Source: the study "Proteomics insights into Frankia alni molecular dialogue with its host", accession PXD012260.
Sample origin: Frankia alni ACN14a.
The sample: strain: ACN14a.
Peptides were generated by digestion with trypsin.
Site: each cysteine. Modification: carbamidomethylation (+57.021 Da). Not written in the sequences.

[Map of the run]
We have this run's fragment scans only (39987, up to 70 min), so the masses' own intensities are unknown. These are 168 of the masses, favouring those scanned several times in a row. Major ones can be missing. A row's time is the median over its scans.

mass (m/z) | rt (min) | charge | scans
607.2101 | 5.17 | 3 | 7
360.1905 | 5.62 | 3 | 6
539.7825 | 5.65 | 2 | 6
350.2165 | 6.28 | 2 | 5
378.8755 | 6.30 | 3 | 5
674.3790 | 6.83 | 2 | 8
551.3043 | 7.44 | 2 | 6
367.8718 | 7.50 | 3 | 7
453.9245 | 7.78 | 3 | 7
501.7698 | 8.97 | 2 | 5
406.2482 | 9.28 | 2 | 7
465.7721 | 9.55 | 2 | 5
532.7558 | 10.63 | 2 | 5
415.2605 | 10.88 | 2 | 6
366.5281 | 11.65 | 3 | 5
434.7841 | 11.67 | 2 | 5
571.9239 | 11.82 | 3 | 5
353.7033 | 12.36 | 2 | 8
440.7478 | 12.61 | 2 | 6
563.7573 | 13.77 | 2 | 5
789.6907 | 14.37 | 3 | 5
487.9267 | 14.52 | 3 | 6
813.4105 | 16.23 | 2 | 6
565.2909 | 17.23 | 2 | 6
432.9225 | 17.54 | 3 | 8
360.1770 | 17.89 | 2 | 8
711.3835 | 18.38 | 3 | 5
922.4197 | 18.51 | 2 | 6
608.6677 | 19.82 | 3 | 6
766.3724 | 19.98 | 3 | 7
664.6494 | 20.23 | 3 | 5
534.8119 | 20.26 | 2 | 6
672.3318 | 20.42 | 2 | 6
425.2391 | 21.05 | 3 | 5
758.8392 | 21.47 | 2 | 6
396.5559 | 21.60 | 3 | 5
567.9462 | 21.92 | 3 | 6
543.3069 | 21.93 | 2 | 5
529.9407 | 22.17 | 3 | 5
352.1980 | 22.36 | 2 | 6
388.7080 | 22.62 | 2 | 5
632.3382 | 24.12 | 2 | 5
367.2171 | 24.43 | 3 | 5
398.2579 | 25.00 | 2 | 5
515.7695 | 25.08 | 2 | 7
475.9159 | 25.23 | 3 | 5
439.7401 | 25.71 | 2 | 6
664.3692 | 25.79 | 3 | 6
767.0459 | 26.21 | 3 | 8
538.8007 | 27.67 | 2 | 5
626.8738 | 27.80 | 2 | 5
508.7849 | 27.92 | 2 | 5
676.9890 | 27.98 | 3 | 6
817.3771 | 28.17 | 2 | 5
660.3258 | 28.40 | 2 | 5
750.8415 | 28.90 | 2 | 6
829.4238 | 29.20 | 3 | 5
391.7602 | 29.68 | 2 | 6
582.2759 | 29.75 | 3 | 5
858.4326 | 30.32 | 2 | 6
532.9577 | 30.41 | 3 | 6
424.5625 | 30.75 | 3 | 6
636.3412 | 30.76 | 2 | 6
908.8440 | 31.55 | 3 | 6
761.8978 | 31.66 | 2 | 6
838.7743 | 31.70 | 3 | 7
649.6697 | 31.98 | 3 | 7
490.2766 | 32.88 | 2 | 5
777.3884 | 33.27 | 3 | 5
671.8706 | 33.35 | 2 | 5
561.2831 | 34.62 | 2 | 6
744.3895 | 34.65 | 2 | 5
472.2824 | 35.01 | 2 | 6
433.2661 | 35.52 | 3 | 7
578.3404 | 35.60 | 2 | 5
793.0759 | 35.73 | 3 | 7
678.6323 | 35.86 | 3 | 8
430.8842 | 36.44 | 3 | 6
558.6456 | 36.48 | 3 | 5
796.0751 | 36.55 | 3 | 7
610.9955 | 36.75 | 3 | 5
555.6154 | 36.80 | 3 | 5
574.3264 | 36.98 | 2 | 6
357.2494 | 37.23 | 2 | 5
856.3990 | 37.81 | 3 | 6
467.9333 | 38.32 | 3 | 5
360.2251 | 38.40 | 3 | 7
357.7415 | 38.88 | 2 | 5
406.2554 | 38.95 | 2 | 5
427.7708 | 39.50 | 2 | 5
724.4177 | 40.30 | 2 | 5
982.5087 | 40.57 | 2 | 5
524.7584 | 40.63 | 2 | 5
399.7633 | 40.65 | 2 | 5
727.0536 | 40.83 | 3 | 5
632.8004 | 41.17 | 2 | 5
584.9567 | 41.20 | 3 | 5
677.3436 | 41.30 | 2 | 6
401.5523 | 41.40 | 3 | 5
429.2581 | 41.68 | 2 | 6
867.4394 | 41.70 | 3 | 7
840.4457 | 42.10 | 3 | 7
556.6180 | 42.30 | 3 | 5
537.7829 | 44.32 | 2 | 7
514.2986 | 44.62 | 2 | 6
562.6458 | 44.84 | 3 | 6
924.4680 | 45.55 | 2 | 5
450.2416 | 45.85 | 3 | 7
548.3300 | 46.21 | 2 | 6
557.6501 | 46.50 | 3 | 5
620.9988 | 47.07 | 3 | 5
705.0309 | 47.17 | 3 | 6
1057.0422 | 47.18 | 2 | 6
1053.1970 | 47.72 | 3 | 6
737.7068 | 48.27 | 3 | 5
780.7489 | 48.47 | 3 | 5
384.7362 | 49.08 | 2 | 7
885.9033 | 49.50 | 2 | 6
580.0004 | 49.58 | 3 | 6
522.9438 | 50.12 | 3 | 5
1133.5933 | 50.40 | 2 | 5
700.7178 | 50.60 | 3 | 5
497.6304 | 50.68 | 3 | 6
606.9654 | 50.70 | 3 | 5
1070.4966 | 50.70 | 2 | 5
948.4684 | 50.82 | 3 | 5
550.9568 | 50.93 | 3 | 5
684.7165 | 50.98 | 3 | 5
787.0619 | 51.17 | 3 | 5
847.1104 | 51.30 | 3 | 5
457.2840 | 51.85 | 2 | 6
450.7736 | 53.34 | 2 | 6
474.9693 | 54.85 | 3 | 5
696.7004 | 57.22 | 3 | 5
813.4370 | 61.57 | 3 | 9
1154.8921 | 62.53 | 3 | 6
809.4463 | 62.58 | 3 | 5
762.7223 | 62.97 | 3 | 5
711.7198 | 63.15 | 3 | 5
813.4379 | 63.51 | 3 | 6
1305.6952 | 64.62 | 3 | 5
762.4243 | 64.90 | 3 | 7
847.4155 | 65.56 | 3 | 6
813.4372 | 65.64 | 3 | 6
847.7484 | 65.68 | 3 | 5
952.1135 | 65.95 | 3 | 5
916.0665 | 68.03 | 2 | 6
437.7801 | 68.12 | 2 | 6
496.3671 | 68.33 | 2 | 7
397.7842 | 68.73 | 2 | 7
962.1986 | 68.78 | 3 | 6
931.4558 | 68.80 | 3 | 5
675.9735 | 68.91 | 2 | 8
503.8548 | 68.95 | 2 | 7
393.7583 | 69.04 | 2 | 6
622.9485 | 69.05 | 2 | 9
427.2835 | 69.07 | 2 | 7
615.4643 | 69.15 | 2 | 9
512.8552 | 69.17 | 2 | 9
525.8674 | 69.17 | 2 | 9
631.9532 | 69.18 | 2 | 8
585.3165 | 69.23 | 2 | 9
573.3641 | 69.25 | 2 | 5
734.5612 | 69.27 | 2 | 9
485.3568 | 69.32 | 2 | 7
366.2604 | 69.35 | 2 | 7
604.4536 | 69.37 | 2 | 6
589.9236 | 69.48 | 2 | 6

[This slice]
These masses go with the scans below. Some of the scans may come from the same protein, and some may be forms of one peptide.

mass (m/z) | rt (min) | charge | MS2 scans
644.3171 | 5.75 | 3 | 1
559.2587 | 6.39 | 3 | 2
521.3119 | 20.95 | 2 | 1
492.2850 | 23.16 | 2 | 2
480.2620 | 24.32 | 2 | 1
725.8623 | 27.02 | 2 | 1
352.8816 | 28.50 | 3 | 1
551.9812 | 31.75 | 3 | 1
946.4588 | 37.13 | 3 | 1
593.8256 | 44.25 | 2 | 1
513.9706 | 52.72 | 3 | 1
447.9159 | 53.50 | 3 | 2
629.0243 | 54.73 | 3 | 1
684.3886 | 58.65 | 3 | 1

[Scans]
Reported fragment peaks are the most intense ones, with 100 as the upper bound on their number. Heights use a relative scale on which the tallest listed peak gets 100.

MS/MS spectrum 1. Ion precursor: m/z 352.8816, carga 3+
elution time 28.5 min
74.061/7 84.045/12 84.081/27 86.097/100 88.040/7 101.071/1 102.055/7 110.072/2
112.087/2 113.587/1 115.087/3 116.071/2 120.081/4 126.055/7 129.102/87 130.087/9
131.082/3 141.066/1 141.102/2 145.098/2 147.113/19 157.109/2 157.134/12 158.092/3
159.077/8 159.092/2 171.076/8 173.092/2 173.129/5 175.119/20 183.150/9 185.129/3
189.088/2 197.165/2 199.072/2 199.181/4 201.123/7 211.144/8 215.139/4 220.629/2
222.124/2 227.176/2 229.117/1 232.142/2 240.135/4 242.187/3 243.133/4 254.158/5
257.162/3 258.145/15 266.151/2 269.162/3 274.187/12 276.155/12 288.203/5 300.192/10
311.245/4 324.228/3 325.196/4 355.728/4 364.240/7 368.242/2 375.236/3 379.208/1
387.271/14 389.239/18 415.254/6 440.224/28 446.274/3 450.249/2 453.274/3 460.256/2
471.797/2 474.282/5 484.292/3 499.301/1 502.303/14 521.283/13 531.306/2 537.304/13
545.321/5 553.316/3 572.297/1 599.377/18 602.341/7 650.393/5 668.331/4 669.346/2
Peptide: ESLKPLLEK
Confidence: 99%
Protein: SigH putative RNA polymerase sigma factor (sigH, Q0RD56)
Ion assignments: 147.113 -> y1 | 74.061 -> y1++ | 276.155 -> y2 | 389.239 -> y3 | 599.377 -> y5 | 300.192 -> y5++ | 364.240 -> y6++ | 129.102 -> y1-H2O | 130.087 -> y1-NH3 | 258.145 -> y2-H2O | 355.728 -> y6-NH3++ | 199.072 -> b2-H2O | 220.629 -> b4-H2O++ | 537.304 -> b5-H2O | 650.393 -> b6-H2O | 102.055 -> a1 | 189.088 -> a2 | 324.228 -> int. PLL | 453.274 -> int. PLLE | 84.045 -> Imm-E-H2O | 84.081 -> Imm-K-NH3 | 86.097 -> Imm-L/I

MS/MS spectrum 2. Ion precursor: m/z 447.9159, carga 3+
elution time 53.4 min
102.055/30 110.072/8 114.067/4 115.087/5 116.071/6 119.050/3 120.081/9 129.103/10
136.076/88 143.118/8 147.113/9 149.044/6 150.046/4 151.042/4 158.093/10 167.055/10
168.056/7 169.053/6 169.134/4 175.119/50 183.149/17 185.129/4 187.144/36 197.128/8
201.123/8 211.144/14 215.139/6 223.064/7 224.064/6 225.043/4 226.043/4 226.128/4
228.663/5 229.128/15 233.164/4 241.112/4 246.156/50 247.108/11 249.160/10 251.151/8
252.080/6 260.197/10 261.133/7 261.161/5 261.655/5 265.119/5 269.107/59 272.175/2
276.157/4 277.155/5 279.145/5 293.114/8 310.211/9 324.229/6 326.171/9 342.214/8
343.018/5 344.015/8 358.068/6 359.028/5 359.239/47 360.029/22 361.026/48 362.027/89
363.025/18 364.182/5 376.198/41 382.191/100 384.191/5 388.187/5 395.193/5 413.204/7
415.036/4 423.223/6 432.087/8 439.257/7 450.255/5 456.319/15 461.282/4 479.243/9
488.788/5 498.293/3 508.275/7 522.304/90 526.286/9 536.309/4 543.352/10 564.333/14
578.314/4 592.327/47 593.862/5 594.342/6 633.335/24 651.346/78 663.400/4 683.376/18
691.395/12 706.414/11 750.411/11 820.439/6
Peptide: MHLPLVEYLAR
Confidence: 99%
Protein: SigH putative RNA polymerase sigma factor (sigH, Q0RD56)
Ion assignments: 175.119 -> y1 | 246.156 -> y2 | 359.239 -> y3 | 522.304 -> y4 | 261.655 -> y4++ | 651.346 -> y5 | 750.411 -> y6 | 269.107 -> b2 | 382.191 -> b3 | 479.243 -> b4 | 592.327 -> b5 | 691.395 -> b6 | 820.439 -> b7 | 158.093 -> y1-NH3 | 229.128 -> y2-NH3 | 342.214 -> y3-NH3 | 633.335 -> y5-H2O | 364.182 -> b3-H2O | 241.112 -> a2 | 564.333 -> a5 | 663.400 -> a6 | 183.149 -> int. LP-CO | 185.129 -> int. LA | 211.144 -> int. LP | 249.160 -> int. YL-CO | 251.151 -> int. HL | 265.119 -> int. EY-CO | 277.155 -> int. YL | 293.114 -> int. EY | 310.211 -> int. PLV | 324.229 -> int. LPL | 439.257 -> int. PLVE | 102.055 -> Imm-E | 110.072 -> Imm-H | 136.076 -> Imm-Y

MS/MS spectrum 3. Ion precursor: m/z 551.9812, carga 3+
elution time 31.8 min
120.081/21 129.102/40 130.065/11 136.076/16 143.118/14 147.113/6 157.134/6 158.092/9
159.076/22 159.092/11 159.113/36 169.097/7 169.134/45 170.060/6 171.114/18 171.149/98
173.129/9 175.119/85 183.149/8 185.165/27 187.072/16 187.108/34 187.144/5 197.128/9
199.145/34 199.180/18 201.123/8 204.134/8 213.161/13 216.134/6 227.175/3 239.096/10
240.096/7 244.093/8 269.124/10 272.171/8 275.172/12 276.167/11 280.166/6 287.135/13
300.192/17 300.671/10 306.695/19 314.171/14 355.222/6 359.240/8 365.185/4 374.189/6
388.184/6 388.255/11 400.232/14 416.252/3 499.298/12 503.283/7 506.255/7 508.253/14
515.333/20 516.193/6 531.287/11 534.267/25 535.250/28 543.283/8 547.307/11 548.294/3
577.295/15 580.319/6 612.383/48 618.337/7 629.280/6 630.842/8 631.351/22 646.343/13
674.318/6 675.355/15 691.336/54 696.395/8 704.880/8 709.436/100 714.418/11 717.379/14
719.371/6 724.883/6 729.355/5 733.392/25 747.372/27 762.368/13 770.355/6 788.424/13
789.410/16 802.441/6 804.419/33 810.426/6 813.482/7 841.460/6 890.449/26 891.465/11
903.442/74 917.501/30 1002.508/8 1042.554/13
Peptide: LLRTETVNDPGVIAR
Confidence: 99%
Protein: Acetyl-CoA hydrolase (FRAAL3473, Q0RK43)
Ion assignments: 175.119 -> y1 | 359.240 -> y3 | 515.333 -> y5 | 612.383 -> y6 | 306.695 -> y6++ | 841.460 -> y8 | 227.175 -> b2 | 714.418 -> b6 | 813.482 -> b7 | 1042.554 -> b9 | 158.092 -> y1-NH3 | 577.295 -> y11-NH3++ | 199.180 -> a2
Probably co-isolated: VVDAAEELAGK, 2+, precursor 551.29. Ions: 147.113 -> y1 | 199.145 -> b2 | 204.134 -> y2 | 275.172 -> y3 | 314.171 -> b3 | 388.255 -> y4 | 646.343 -> y6 | 717.379 -> y7 | 903.442 -> y9 | 1002.508 -> y10

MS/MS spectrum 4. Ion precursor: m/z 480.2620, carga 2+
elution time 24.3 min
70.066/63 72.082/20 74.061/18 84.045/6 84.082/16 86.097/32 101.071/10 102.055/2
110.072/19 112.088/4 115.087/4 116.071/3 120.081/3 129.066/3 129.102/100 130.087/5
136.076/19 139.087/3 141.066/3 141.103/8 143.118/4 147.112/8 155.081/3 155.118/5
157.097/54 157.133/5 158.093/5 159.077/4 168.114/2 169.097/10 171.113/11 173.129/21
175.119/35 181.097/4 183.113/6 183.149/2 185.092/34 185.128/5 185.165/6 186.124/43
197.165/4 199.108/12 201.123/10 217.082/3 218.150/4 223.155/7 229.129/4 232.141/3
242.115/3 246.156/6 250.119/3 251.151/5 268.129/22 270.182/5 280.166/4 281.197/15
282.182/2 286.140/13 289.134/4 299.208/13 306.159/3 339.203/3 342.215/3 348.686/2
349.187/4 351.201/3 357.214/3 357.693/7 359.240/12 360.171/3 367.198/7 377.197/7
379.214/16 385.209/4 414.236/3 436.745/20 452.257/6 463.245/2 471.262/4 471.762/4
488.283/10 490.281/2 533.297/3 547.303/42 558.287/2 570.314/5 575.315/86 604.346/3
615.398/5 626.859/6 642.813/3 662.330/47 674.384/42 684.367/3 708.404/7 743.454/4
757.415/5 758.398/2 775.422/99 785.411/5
Peptide: SPTVSEIAR
Confidence: 99%
Protein: SigH putative RNA polymerase sigma factor (sigH, Q0RD56)
Ion assignments: 175.119 -> y1 | 246.156 -> y2 | 359.240 -> y3 | 488.283 -> y4 | 575.315 -> y5 | 674.384 -> y6 | 436.745 -> y8++ | 185.092 -> b2 | 286.140 -> b3 | 385.209 -> b4 | 785.411 -> b8 | 158.093 -> y1-NH3 | 229.129 -> y2-NH3 | 342.215 -> y3-NH3 | 558.287 -> y5-NH3 | 757.415 -> y7-H2O | 758.398 -> y7-NH3 | 379.214 -> y7-H2O++ | 268.129 -> b3-H2O | 367.198 -> b4-H2O | 157.097 -> a2 | 357.214 -> a4 | 157.133 -> int. IA-CO | 171.113 -> int. PT-CO | 173.129 -> int. TV-CO | 181.097 -> int. PT-H2O | 183.113 -> int. TV-H2O | 185.128 -> int. IA | 199.108 -> int. PT | 201.123 -> int. TV | 217.082 -> int. SE | 70.066 -> Imm-P | 72.082 -> Imm-V | 74.061 -> Imm-T | 84.045 -> Imm-E-H2O | 86.097 -> Imm-L/I | 102.055 -> Imm-E | 112.088 -> Imm-R-NH3
Probably co-isolated: GKLDGIAMR, 2+, precursor 480.77. Ions: 186.124 -> b2 | 299.208 -> b3 | 306.159 -> y2 | 377.197 -> y3 | 414.236 -> b4 | 490.281 -> y4 | 547.303 -> y5 | 662.330 -> y6

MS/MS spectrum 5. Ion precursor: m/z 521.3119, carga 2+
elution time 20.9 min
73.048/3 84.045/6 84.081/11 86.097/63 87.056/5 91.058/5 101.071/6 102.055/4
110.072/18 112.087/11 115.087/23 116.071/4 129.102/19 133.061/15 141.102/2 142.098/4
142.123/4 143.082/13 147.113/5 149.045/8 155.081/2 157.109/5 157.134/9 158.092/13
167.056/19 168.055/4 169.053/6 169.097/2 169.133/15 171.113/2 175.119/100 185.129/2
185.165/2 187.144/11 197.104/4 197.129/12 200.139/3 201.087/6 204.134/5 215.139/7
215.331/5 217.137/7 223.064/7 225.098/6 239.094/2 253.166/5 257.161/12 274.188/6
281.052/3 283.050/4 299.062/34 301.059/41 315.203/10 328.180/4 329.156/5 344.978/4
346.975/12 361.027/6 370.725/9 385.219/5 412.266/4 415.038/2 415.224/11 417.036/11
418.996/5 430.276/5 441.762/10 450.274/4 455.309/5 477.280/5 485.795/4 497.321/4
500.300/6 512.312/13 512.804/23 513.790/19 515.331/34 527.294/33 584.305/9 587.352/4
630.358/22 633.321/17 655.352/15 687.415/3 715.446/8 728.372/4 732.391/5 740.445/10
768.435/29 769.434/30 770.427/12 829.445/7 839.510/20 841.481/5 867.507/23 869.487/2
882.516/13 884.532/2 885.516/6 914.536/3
Peptide: AAIRDQLVR
Confidence: 99%
Protein: SigH putative RNA polymerase sigma factor (sigH, Q0RD56)
Ion assignments: 175.119 -> y1 | 274.188 -> y2 | 515.331 -> y4 | 630.358 -> y5 | 450.274 -> y7++ | 485.795 -> y8++ | 143.082 -> b2 | 412.266 -> b4 | 527.294 -> b5 | 655.352 -> b6 | 328.180 -> b6++ | 768.435 -> b7 | 867.507 -> b8 | 157.109 -> y1-H2O | 158.092 -> y1-NH3 | 257.161 -> y2-NH3 | 497.321 -> y4-H2O | 769.434 -> y6-NH3 | 385.219 -> y6-NH3++ | 882.516 -> y7-NH3 | 441.762 -> y7-NH3++ | 477.280 -> y8-NH3++ | 115.087 -> a2 | 740.445 -> a7 | 839.510 -> a8 | 512.312 -> p-H2O++ | 512.804 -> p-NH3++ | 157.134 -> int. AI-CO | 185.129 -> int. AI | 84.045 -> Imm-Q-NH3 | 86.097 -> Imm-L/I | 101.071 -> Imm-Q | 112.087 -> Imm-R-NH3
Probably co-isolated: RGDAITGVVR, 2+, precursor 522.30. Ions: 329.156 -> b3 | 430.276 -> y4 | 715.446 -> y7 | 869.487 -> b9

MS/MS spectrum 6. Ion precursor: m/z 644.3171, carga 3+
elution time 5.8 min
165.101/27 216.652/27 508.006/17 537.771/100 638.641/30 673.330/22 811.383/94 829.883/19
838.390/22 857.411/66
Peptide: VRQQTEDASRSPENSAR
Confidence: 60%
Protein: Fatty acyl coA reductase (FRAAL3759, Q0RJB0), if the peptide is right
Ion assignments: 673.330 -> y6 | 537.771 -> y10++ | 838.390 -> y15++ | 857.411 -> b7 | 829.883 -> y15-NH3++ | 638.641 -> p-NH3+++

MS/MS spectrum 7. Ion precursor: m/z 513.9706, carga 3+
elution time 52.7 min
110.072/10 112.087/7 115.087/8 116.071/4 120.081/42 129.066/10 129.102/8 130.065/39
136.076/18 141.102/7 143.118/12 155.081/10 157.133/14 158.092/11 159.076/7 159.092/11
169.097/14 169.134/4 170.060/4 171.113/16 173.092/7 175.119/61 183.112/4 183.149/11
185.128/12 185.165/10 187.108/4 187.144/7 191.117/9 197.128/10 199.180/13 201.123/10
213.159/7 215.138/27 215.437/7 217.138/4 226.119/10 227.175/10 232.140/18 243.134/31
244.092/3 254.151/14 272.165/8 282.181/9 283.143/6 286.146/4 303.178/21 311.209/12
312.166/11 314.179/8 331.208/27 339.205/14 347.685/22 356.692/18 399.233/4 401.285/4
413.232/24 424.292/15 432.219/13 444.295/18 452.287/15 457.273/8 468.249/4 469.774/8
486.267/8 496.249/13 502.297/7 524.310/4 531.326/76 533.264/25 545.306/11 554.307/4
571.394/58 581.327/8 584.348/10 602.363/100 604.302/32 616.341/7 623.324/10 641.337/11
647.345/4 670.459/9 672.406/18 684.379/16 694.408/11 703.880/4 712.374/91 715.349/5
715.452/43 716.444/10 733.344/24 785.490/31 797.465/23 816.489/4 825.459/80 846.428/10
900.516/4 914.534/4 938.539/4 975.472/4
Peptide: QRPTASALLASLVGR
Confidence: 99%
Protein: non-specific serine/threonine protein kinase (FRAAL1155, Q0RRK1)
Ion assignments: 175.119 -> y1 | 232.140 -> y2 | 331.208 -> y3 | 444.295 -> y4 | 531.326 -> y5 | 602.363 -> y6 | 715.452 -> y7 | 554.307 -> b5 | 641.337 -> b6 | 712.374 -> b7 | 356.692 -> b7++ | 825.459 -> b8 | 413.232 -> b8++ | 938.539 -> b9 | 469.774 -> b9++ | 158.092 -> y1-NH3 | 314.179 -> y3-NH3 | 584.348 -> y6-H2O | 623.324 -> b6-H2O | 312.166 -> b6-H2O++ | 347.685 -> b7-H2O++ | 684.379 -> a7 | 797.465 -> a8 | 155.081 -> int. TA-H2O | 157.133 -> int. AL-CO | 159.076 -> int. AS | 173.092 -> int. TA | 183.112 -> int. SL-H2O | 185.128 -> int. AL | 185.165 -> int. LV-CO | 199.180 -> int. LL-CO | 201.123 -> int. SL | 213.159 -> int. LV | 227.175 -> int. LL | 112.087 -> Imm-R-NH3
Probably co-isolated: IGPAIIELEATEQR, 3+, precursor 513.95. Ions: 171.113 -> b2 | 303.178 -> y2 | 339.205 -> b4 | 432.219 -> y3 | 452.287 -> b5 | 604.302 -> y5 | 733.344 -> y6 | 846.428 -> y7 | 975.472 -> y8

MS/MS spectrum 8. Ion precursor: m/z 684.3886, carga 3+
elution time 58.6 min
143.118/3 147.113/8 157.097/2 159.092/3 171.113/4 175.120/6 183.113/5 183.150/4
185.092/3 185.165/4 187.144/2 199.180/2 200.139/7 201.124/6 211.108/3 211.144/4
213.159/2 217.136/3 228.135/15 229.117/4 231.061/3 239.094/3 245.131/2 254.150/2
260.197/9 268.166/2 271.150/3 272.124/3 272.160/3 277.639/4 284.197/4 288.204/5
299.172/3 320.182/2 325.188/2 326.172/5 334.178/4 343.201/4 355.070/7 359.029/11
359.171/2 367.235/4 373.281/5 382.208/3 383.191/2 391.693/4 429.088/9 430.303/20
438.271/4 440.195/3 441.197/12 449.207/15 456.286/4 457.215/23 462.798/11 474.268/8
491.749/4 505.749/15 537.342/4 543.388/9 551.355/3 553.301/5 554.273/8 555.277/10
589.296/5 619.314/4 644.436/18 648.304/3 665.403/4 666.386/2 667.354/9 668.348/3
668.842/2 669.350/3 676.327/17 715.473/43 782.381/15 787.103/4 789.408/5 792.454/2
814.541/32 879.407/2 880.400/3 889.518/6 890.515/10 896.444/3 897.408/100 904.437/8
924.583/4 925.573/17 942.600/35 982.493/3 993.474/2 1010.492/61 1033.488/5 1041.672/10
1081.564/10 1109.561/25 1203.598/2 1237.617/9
Peptide: NRGEPLDDLVQVATIGLIK
Confidence: 99%
Protein: SigH putative RNA polymerase sigma factor (sigH, Q0RD56)
Ion assignments: 147.113 -> y1 | 260.197 -> y2 | 373.281 -> y3 | 187.144 -> y3++ | 430.303 -> y4 | 543.388 -> y5 | 644.436 -> y6 | 715.473 -> y7 | 814.541 -> y8 | 942.600 -> y9 | 1041.672 -> y10 | 271.150 -> b2 | 457.215 -> b4 | 554.273 -> b5 | 277.639 -> b5++ | 667.354 -> b6 | 334.178 -> b6++ | 782.381 -> b7 | 391.693 -> b7++ | 897.408 -> b8 | 449.207 -> b8++ | 1010.492 -> b9 | 505.749 -> b9++ | 1109.561 -> b10 | 1237.617 -> b11 | 619.314 -> b11++ | 668.842 -> b12++ | 924.583 -> y9-H2O | 925.573 -> y9-NH3 | 462.798 -> y9-H2O++ | 993.474 -> b9-NH3 | 982.493 -> a9 | 1081.564 -> a10 | 143.118 -> int. VA-CO | 171.113 -> int. VA | 183.150 -> int. PL-CO | 185.165 -> int. LV-CO | 200.139 -> int. VQ-CO | 201.124 -> int. LD-CO | 211.144 -> int. PL | 213.159 -> int. LV | 228.135 -> int. VQ | 229.117 -> int. LD | 231.061 -> int. DD | 254.150 -> int. VAT-H2O | 272.160 -> int. VAT | 284.197 -> int. IGL | 299.172 -> int. QVA | 326.172 -> int. PLD | 343.201 -> int. ATIG | 441.197 -> int. PLDD | 669.350 -> b12++ isotope

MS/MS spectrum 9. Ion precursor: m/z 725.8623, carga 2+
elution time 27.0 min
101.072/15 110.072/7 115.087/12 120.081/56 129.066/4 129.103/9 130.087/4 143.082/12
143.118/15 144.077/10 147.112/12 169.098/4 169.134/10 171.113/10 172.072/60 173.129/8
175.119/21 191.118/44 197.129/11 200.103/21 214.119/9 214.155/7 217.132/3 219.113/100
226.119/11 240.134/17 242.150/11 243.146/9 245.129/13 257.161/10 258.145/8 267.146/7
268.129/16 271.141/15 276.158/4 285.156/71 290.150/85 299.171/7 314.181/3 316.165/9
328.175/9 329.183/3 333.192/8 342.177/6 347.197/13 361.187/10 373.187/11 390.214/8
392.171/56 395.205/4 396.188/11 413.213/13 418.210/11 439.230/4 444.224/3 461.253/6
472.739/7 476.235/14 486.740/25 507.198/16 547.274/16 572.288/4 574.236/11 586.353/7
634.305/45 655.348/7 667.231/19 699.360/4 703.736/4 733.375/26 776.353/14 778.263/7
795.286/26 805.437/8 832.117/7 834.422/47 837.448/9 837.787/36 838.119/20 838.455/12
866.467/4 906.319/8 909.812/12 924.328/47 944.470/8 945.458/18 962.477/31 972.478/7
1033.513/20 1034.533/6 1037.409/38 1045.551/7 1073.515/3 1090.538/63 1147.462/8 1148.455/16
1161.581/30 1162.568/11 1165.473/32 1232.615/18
Peptide: FAAAGAQTVSAEAEK
Confidence: 99%
Protein: Fatty acyl coA reductase (FRAAL3759, Q0RJB0)
Ion assignments: 147.112 -> y1 | 276.158 -> y2 | 347.197 -> y3 | 476.235 -> y4 | 547.274 -> y5 | 634.305 -> y6 | 733.375 -> y7 | 834.422 -> y8 | 962.477 -> y9 | 1033.513 -> y10 | 1090.538 -> y11 | 1161.581 -> y12 | 1232.615 -> y13 | 219.113 -> b2 | 290.150 -> b3 | 361.187 -> b4 | 418.210 -> b5 | 129.103 -> y1-H2O | 130.087 -> y1-NH3 | 258.145 -> y2-H2O | 329.183 -> y3-H2O | 944.470 -> y9-H2O | 945.458 -> y9-NH3 | 472.739 -> y9-H2O++ | 1073.515 -> y11-NH3 | 572.288 -> y12-H2O++ | 191.118 -> a2 | 333.192 -> a4 | 390.214 -> a5 | 115.087 -> int. AA-CO | 129.066 -> int. AG | 143.082 -> int. AA | 200.103 -> int. AQ | 214.119 -> int. AAA | 271.141 -> int. AAAG | 101.072 -> Imm-Q | 120.081 -> Imm-F
Probably co-isolated: NGIQIEQCDGCR, 2+, precursor 725.31. Ions: 172.072 -> b2 | 175.119 -> y1 | 285.156 -> b3 | 392.171 -> y3 | 413.213 -> b4 | 507.198 -> y4 | 667.231 -> y5 | 795.286 -> y6 | 924.328 -> y7 | 1037.409 -> y8 | 1165.473 -> y9

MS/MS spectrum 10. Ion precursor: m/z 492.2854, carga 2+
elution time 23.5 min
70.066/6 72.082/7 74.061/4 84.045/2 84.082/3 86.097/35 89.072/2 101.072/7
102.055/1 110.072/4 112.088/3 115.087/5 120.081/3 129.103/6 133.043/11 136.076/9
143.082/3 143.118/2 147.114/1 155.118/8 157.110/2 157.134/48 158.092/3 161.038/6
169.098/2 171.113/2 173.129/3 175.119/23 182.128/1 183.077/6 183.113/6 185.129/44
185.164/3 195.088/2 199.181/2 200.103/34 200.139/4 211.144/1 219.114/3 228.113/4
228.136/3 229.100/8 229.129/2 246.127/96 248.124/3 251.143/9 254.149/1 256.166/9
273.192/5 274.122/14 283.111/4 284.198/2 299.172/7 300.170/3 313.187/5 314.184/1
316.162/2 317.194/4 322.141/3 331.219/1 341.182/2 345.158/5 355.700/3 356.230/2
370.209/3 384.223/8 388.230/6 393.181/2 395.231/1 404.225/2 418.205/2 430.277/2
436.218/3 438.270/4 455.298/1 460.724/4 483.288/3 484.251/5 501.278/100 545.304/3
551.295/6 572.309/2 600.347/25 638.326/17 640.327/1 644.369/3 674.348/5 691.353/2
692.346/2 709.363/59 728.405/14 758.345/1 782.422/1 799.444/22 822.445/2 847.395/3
Peptide: ALAQVPASAR
Confidence: 99%
Protein: Fatty acyl coA reductase (FRAAL3759, Q0RJB0)
Ion assignments: 175.119 -> y1 | 404.225 -> y4 | 501.278 -> y5 | 251.143 -> y5++ | 600.347 -> y6 | 728.405 -> y7 | 799.444 -> y8 | 185.129 -> b2 | 256.166 -> b3 | 384.223 -> b4 | 483.288 -> b5 | 157.110 -> y1-H2O | 158.092 -> y1-NH3 | 229.129 -> y2-NH3 | 316.162 -> y3-NH3 | 484.251 -> y5-NH3 | 355.700 -> y7-H2O++ | 782.422 -> y8-NH3 | 157.134 -> a2 | 356.230 -> a4 | 455.298 -> a5 | 169.098 -> int. PA | 200.103 -> int. AQ | 200.139 -> int. QV-CO | 228.136 -> int. QV | 299.172 -> int. AQV | 313.187 -> int. LAQ | 70.066 -> Imm-P | 72.082 -> Imm-V | 84.045 -> Imm-Q-NH3 | 86.097 -> Imm-L/I | 101.072 -> Imm-Q | 112.088 -> Imm-R-NH3
Probably co-isolated: CIASYAAAR, 2+, precursor 491.74. Ions: 274.122 -> b2 | 317.194 -> y3 | 345.158 -> b3 | 388.230 -> y4 | 551.295 -> y5 | 638.326 -> y6 | 709.363 -> y7 | 822.445 -> y8

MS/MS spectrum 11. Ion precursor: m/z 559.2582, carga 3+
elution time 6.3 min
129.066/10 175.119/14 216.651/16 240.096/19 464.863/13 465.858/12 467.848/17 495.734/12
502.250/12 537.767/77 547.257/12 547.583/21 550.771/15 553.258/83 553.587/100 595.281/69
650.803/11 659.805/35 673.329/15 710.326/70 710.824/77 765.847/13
Peptide: QQTEDASRSPENSAR
Confidence: 99%
Protein: Fatty acyl coA reductase (FRAAL3759, Q0RJB0)
Ion assignments: 175.119 -> y1 | 673.329 -> y6 | 502.250 -> y9++ | 537.767 -> y10++ | 595.281 -> y11++ | 659.805 -> y12++ | 710.326 -> y13++ | 650.803 -> y12-H2O++ | 765.847 -> y14-NH3++ | 240.096 -> b2-NH3 | 553.258 -> p-H2O+++ | 553.587 -> p-NH3+++ | 710.824 -> y13++ isotope

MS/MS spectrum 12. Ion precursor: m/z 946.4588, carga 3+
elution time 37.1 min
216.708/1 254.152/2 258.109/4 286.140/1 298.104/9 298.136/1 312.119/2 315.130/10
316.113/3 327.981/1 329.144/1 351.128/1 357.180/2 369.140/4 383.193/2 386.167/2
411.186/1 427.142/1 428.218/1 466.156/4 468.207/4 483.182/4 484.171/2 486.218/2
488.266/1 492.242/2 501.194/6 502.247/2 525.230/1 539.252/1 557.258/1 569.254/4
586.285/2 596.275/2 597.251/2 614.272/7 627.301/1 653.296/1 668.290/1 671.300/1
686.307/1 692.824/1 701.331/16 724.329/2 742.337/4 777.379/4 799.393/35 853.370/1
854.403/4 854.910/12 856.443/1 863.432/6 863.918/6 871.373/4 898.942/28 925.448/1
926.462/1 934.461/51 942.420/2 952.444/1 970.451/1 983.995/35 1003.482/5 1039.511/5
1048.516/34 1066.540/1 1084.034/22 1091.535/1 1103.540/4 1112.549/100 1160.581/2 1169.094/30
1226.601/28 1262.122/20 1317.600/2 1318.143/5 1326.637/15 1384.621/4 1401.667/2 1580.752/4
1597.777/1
Peptide: GQEADLGAEVAAQPVPTAEPERESTER
Confidence: 98%
Protein: SigH putative RNA polymerase sigma factor (sigH, Q0RD56)
Ion assignments: 492.242 -> y4 | 777.379 -> y6 | 1003.482 -> y8 | 502.247 -> y8++ | 1401.667 -> y12 | 701.331 -> y12++ | 1597.777 -> y14 | 799.393 -> y14++ | 863.432 -> y15++ | 898.942 -> y16++ | 934.461 -> y17++ | 983.995 -> y18++ | 1048.516 -> y19++ | 1084.034 -> y20++ | 1112.549 -> y21++ | 1169.094 -> y22++ | 1226.601 -> y23++ | 1262.122 -> y24++ | 1326.637 -> y25++ | 315.130 -> b3 | 386.167 -> b4 | 501.194 -> b5 | 614.272 -> b6 | 671.300 -> b7 | 742.337 -> b8 | 871.373 -> b9 | 970.451 -> b10 | 692.824 -> y12-NH3++ | 1580.752 -> y14-NH3 | 854.910 -> y15-NH3++ | 925.448 -> y17-H2O++ | 1039.511 -> y19-H2O++ | 1103.540 -> y21-H2O++ | 1160.581 -> y22-NH3++ | 298.104 -> b3-NH3 | 369.140 -> b4-NH3 | 483.182 -> b5-H2O | 484.171 -> b5-NH3 | 597.251 -> b6-NH3 | 653.296 -> b7-H2O | 724.329 -> b8-H2O | 853.370 -> b9-H2O | 952.444 -> b10-H2O | 586.285 -> a6 | 258.109 -> int. QE | 286.140 -> int. DLG | 316.113 -> int. EAD | 329.144 -> int. QEA | 357.180 -> int. ADLG

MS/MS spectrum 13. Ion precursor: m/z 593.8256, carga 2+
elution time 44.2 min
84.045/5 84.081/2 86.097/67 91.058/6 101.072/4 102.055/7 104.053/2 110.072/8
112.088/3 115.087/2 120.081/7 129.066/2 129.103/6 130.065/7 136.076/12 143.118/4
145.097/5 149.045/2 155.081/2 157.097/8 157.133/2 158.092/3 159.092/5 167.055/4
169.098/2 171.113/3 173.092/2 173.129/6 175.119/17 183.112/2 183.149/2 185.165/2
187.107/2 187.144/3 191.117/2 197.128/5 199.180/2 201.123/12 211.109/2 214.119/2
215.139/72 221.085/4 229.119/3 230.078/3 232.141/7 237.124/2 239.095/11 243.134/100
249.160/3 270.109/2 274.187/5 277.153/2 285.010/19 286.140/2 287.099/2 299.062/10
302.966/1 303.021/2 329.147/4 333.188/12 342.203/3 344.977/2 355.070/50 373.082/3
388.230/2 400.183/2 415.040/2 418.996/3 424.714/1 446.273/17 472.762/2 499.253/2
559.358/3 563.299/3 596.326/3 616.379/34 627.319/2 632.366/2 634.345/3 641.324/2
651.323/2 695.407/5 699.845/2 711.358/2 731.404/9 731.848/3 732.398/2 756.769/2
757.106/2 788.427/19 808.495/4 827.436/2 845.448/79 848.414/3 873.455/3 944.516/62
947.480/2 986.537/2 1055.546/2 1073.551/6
Peptide: LEVGGDGLLTGR
Confidence: 99%
Protein: Fatty acyl coA reductase (FRAAL3759, Q0RJB0)
Ion assignments: 175.119 -> y1 | 232.141 -> y2 | 333.188 -> y3 | 446.273 -> y4 | 559.358 -> y5 | 616.379 -> y6 | 731.404 -> y7 | 788.427 -> y8 | 845.448 -> y9 | 944.516 -> y10 | 472.762 -> y10++ | 1073.551 -> y11 | 243.134 -> b2 | 342.203 -> b3 | 158.092 -> y1-NH3 | 827.436 -> y9-H2O | 1055.546 -> y11-H2O | 215.139 -> a2 | 129.103 -> int. VG-CO | 143.118 -> int. GL-CO | 157.097 -> int. VG | 171.113 -> int. GL | 201.123 -> int. EV-CO | 211.109 -> int. EV-H2O | 214.119 -> int. VGG | 229.119 -> int. EV | 230.078 -> int. GGD | 286.140 -> int. EVG | 287.099 -> int. GGDG | 329.147 -> int. VGGD | 84.045 -> Imm-E-H2O | 86.097 -> Imm-L/I | 102.055 -> Imm-E | 112.088 -> Imm-R-NH3

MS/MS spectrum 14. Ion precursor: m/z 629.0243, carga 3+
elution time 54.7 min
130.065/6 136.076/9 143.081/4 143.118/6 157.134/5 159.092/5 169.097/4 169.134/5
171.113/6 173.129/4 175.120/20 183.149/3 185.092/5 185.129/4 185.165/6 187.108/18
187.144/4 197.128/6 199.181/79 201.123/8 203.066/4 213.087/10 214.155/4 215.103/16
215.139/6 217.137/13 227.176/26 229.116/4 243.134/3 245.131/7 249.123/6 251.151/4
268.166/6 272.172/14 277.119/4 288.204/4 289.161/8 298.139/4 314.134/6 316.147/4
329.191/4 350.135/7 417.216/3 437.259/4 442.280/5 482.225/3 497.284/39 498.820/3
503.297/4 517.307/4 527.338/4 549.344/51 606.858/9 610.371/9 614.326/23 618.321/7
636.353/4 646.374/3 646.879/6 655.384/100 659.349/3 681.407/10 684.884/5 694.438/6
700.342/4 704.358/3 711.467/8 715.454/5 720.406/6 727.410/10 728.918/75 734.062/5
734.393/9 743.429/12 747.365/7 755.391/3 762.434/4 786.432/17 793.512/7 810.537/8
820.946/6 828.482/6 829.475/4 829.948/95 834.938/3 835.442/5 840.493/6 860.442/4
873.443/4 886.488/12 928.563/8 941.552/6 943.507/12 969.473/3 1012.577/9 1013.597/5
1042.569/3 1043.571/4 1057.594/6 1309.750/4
Peptide: LLSDFPDTSVVALVRPR
Confidence: 99%
Protein: Fatty acyl coA reductase (FRAAL3759, Q0RJB0)
Ion assignments: 175.120 -> y1 | 272.172 -> y2 | 527.338 -> y4 | 711.467 -> y6 | 810.537 -> y7 | 498.820 -> y9++ | 549.344 -> y10++ | 606.858 -> y11++ | 1309.750 -> y12 | 655.384 -> y12++ | 728.918 -> y13++ | 786.432 -> y14++ | 829.948 -> y15++ | 886.488 -> y16++ | 227.176 -> b2 | 694.438 -> y6-NH3 | 793.512 -> y7-NH3 | 646.374 -> y12-H2O++ | 720.406 -> y13-NH3++ | 820.946 -> y15-H2O++ | 199.181 -> a2 | 143.118 -> int. VA-CO | 157.134 -> int. AL-CO | 169.097 -> int. SV-H2O | 171.113 -> int. VA | 173.129 -> int. LS-CO | 185.092 -> int. PD-CO | 185.129 -> int. AL | 187.108 -> int. SV | 201.123 -> int. LS | 203.066 -> int. SD | 213.087 -> int. PD | 245.131 -> int. FP | 314.134 -> int. PDT | 350.135 -> int. SDF

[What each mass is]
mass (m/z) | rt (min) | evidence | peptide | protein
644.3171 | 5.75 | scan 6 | VRQQTEDASRSPENSAR (uncertain) | Fatty acyl coA reductase (Q0RJB0), if the peptide is right
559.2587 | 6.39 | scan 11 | QQTEDASRSPENSAR | Fatty acyl coA reductase (Q0RJB0)
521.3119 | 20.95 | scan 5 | AAIRDQLVR | sigH
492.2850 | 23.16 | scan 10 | ALAQVPASAR | Fatty acyl coA reductase (Q0RJB0)
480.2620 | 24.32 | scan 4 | SPTVSEIAR | sigH
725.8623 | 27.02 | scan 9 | FAAAGAQTVSAEAEK | Fatty acyl coA reductase (Q0RJB0)
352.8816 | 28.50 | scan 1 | ESLKPLLEK | sigH
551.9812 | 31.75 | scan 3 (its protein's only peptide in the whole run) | LLRTETVNDPGVIAR | Acetyl-CoA hydrolase (Q0RK43) (rests on one peptide)
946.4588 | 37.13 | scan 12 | GQEADLGAEVAAQPVPTAEPERESTER | sigH
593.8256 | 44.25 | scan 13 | LEVGGDGLLTGR | Fatty acyl coA reductase (Q0RJB0)
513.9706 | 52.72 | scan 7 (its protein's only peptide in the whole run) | QRPTASALLASLVGR | non-specific serine/threonine protein kinase (Q0RRK1) (rests on one peptide)
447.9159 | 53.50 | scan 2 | MHLPLVEYLAR | sigH
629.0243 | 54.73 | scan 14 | LLSDFPDTSVVALVRPR | Fatty acyl coA reductase (Q0RJB0)
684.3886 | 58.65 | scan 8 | NRGEPLDDLVQVATIGLIK | sigH

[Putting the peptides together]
- Scans 1, 2, 4, 5, 8 and 12: 6 peptides of SigH putative RNA polymerase sigma factor (sigH, Q0RD56). These scans cover residues 19-45, 72-91, 95-113, 176-184 and 239-247 of its 299 residues.
- Scans 9, 10, 11, 13 and 14: 5 peptides of Fatty acyl coA reductase (FRAAL3759, Q0RJB0). These scans cover residues 56-72, 209-223, 232-246, 436-445 and 680-691 of its 811 residues. Scan 6 may belong here too.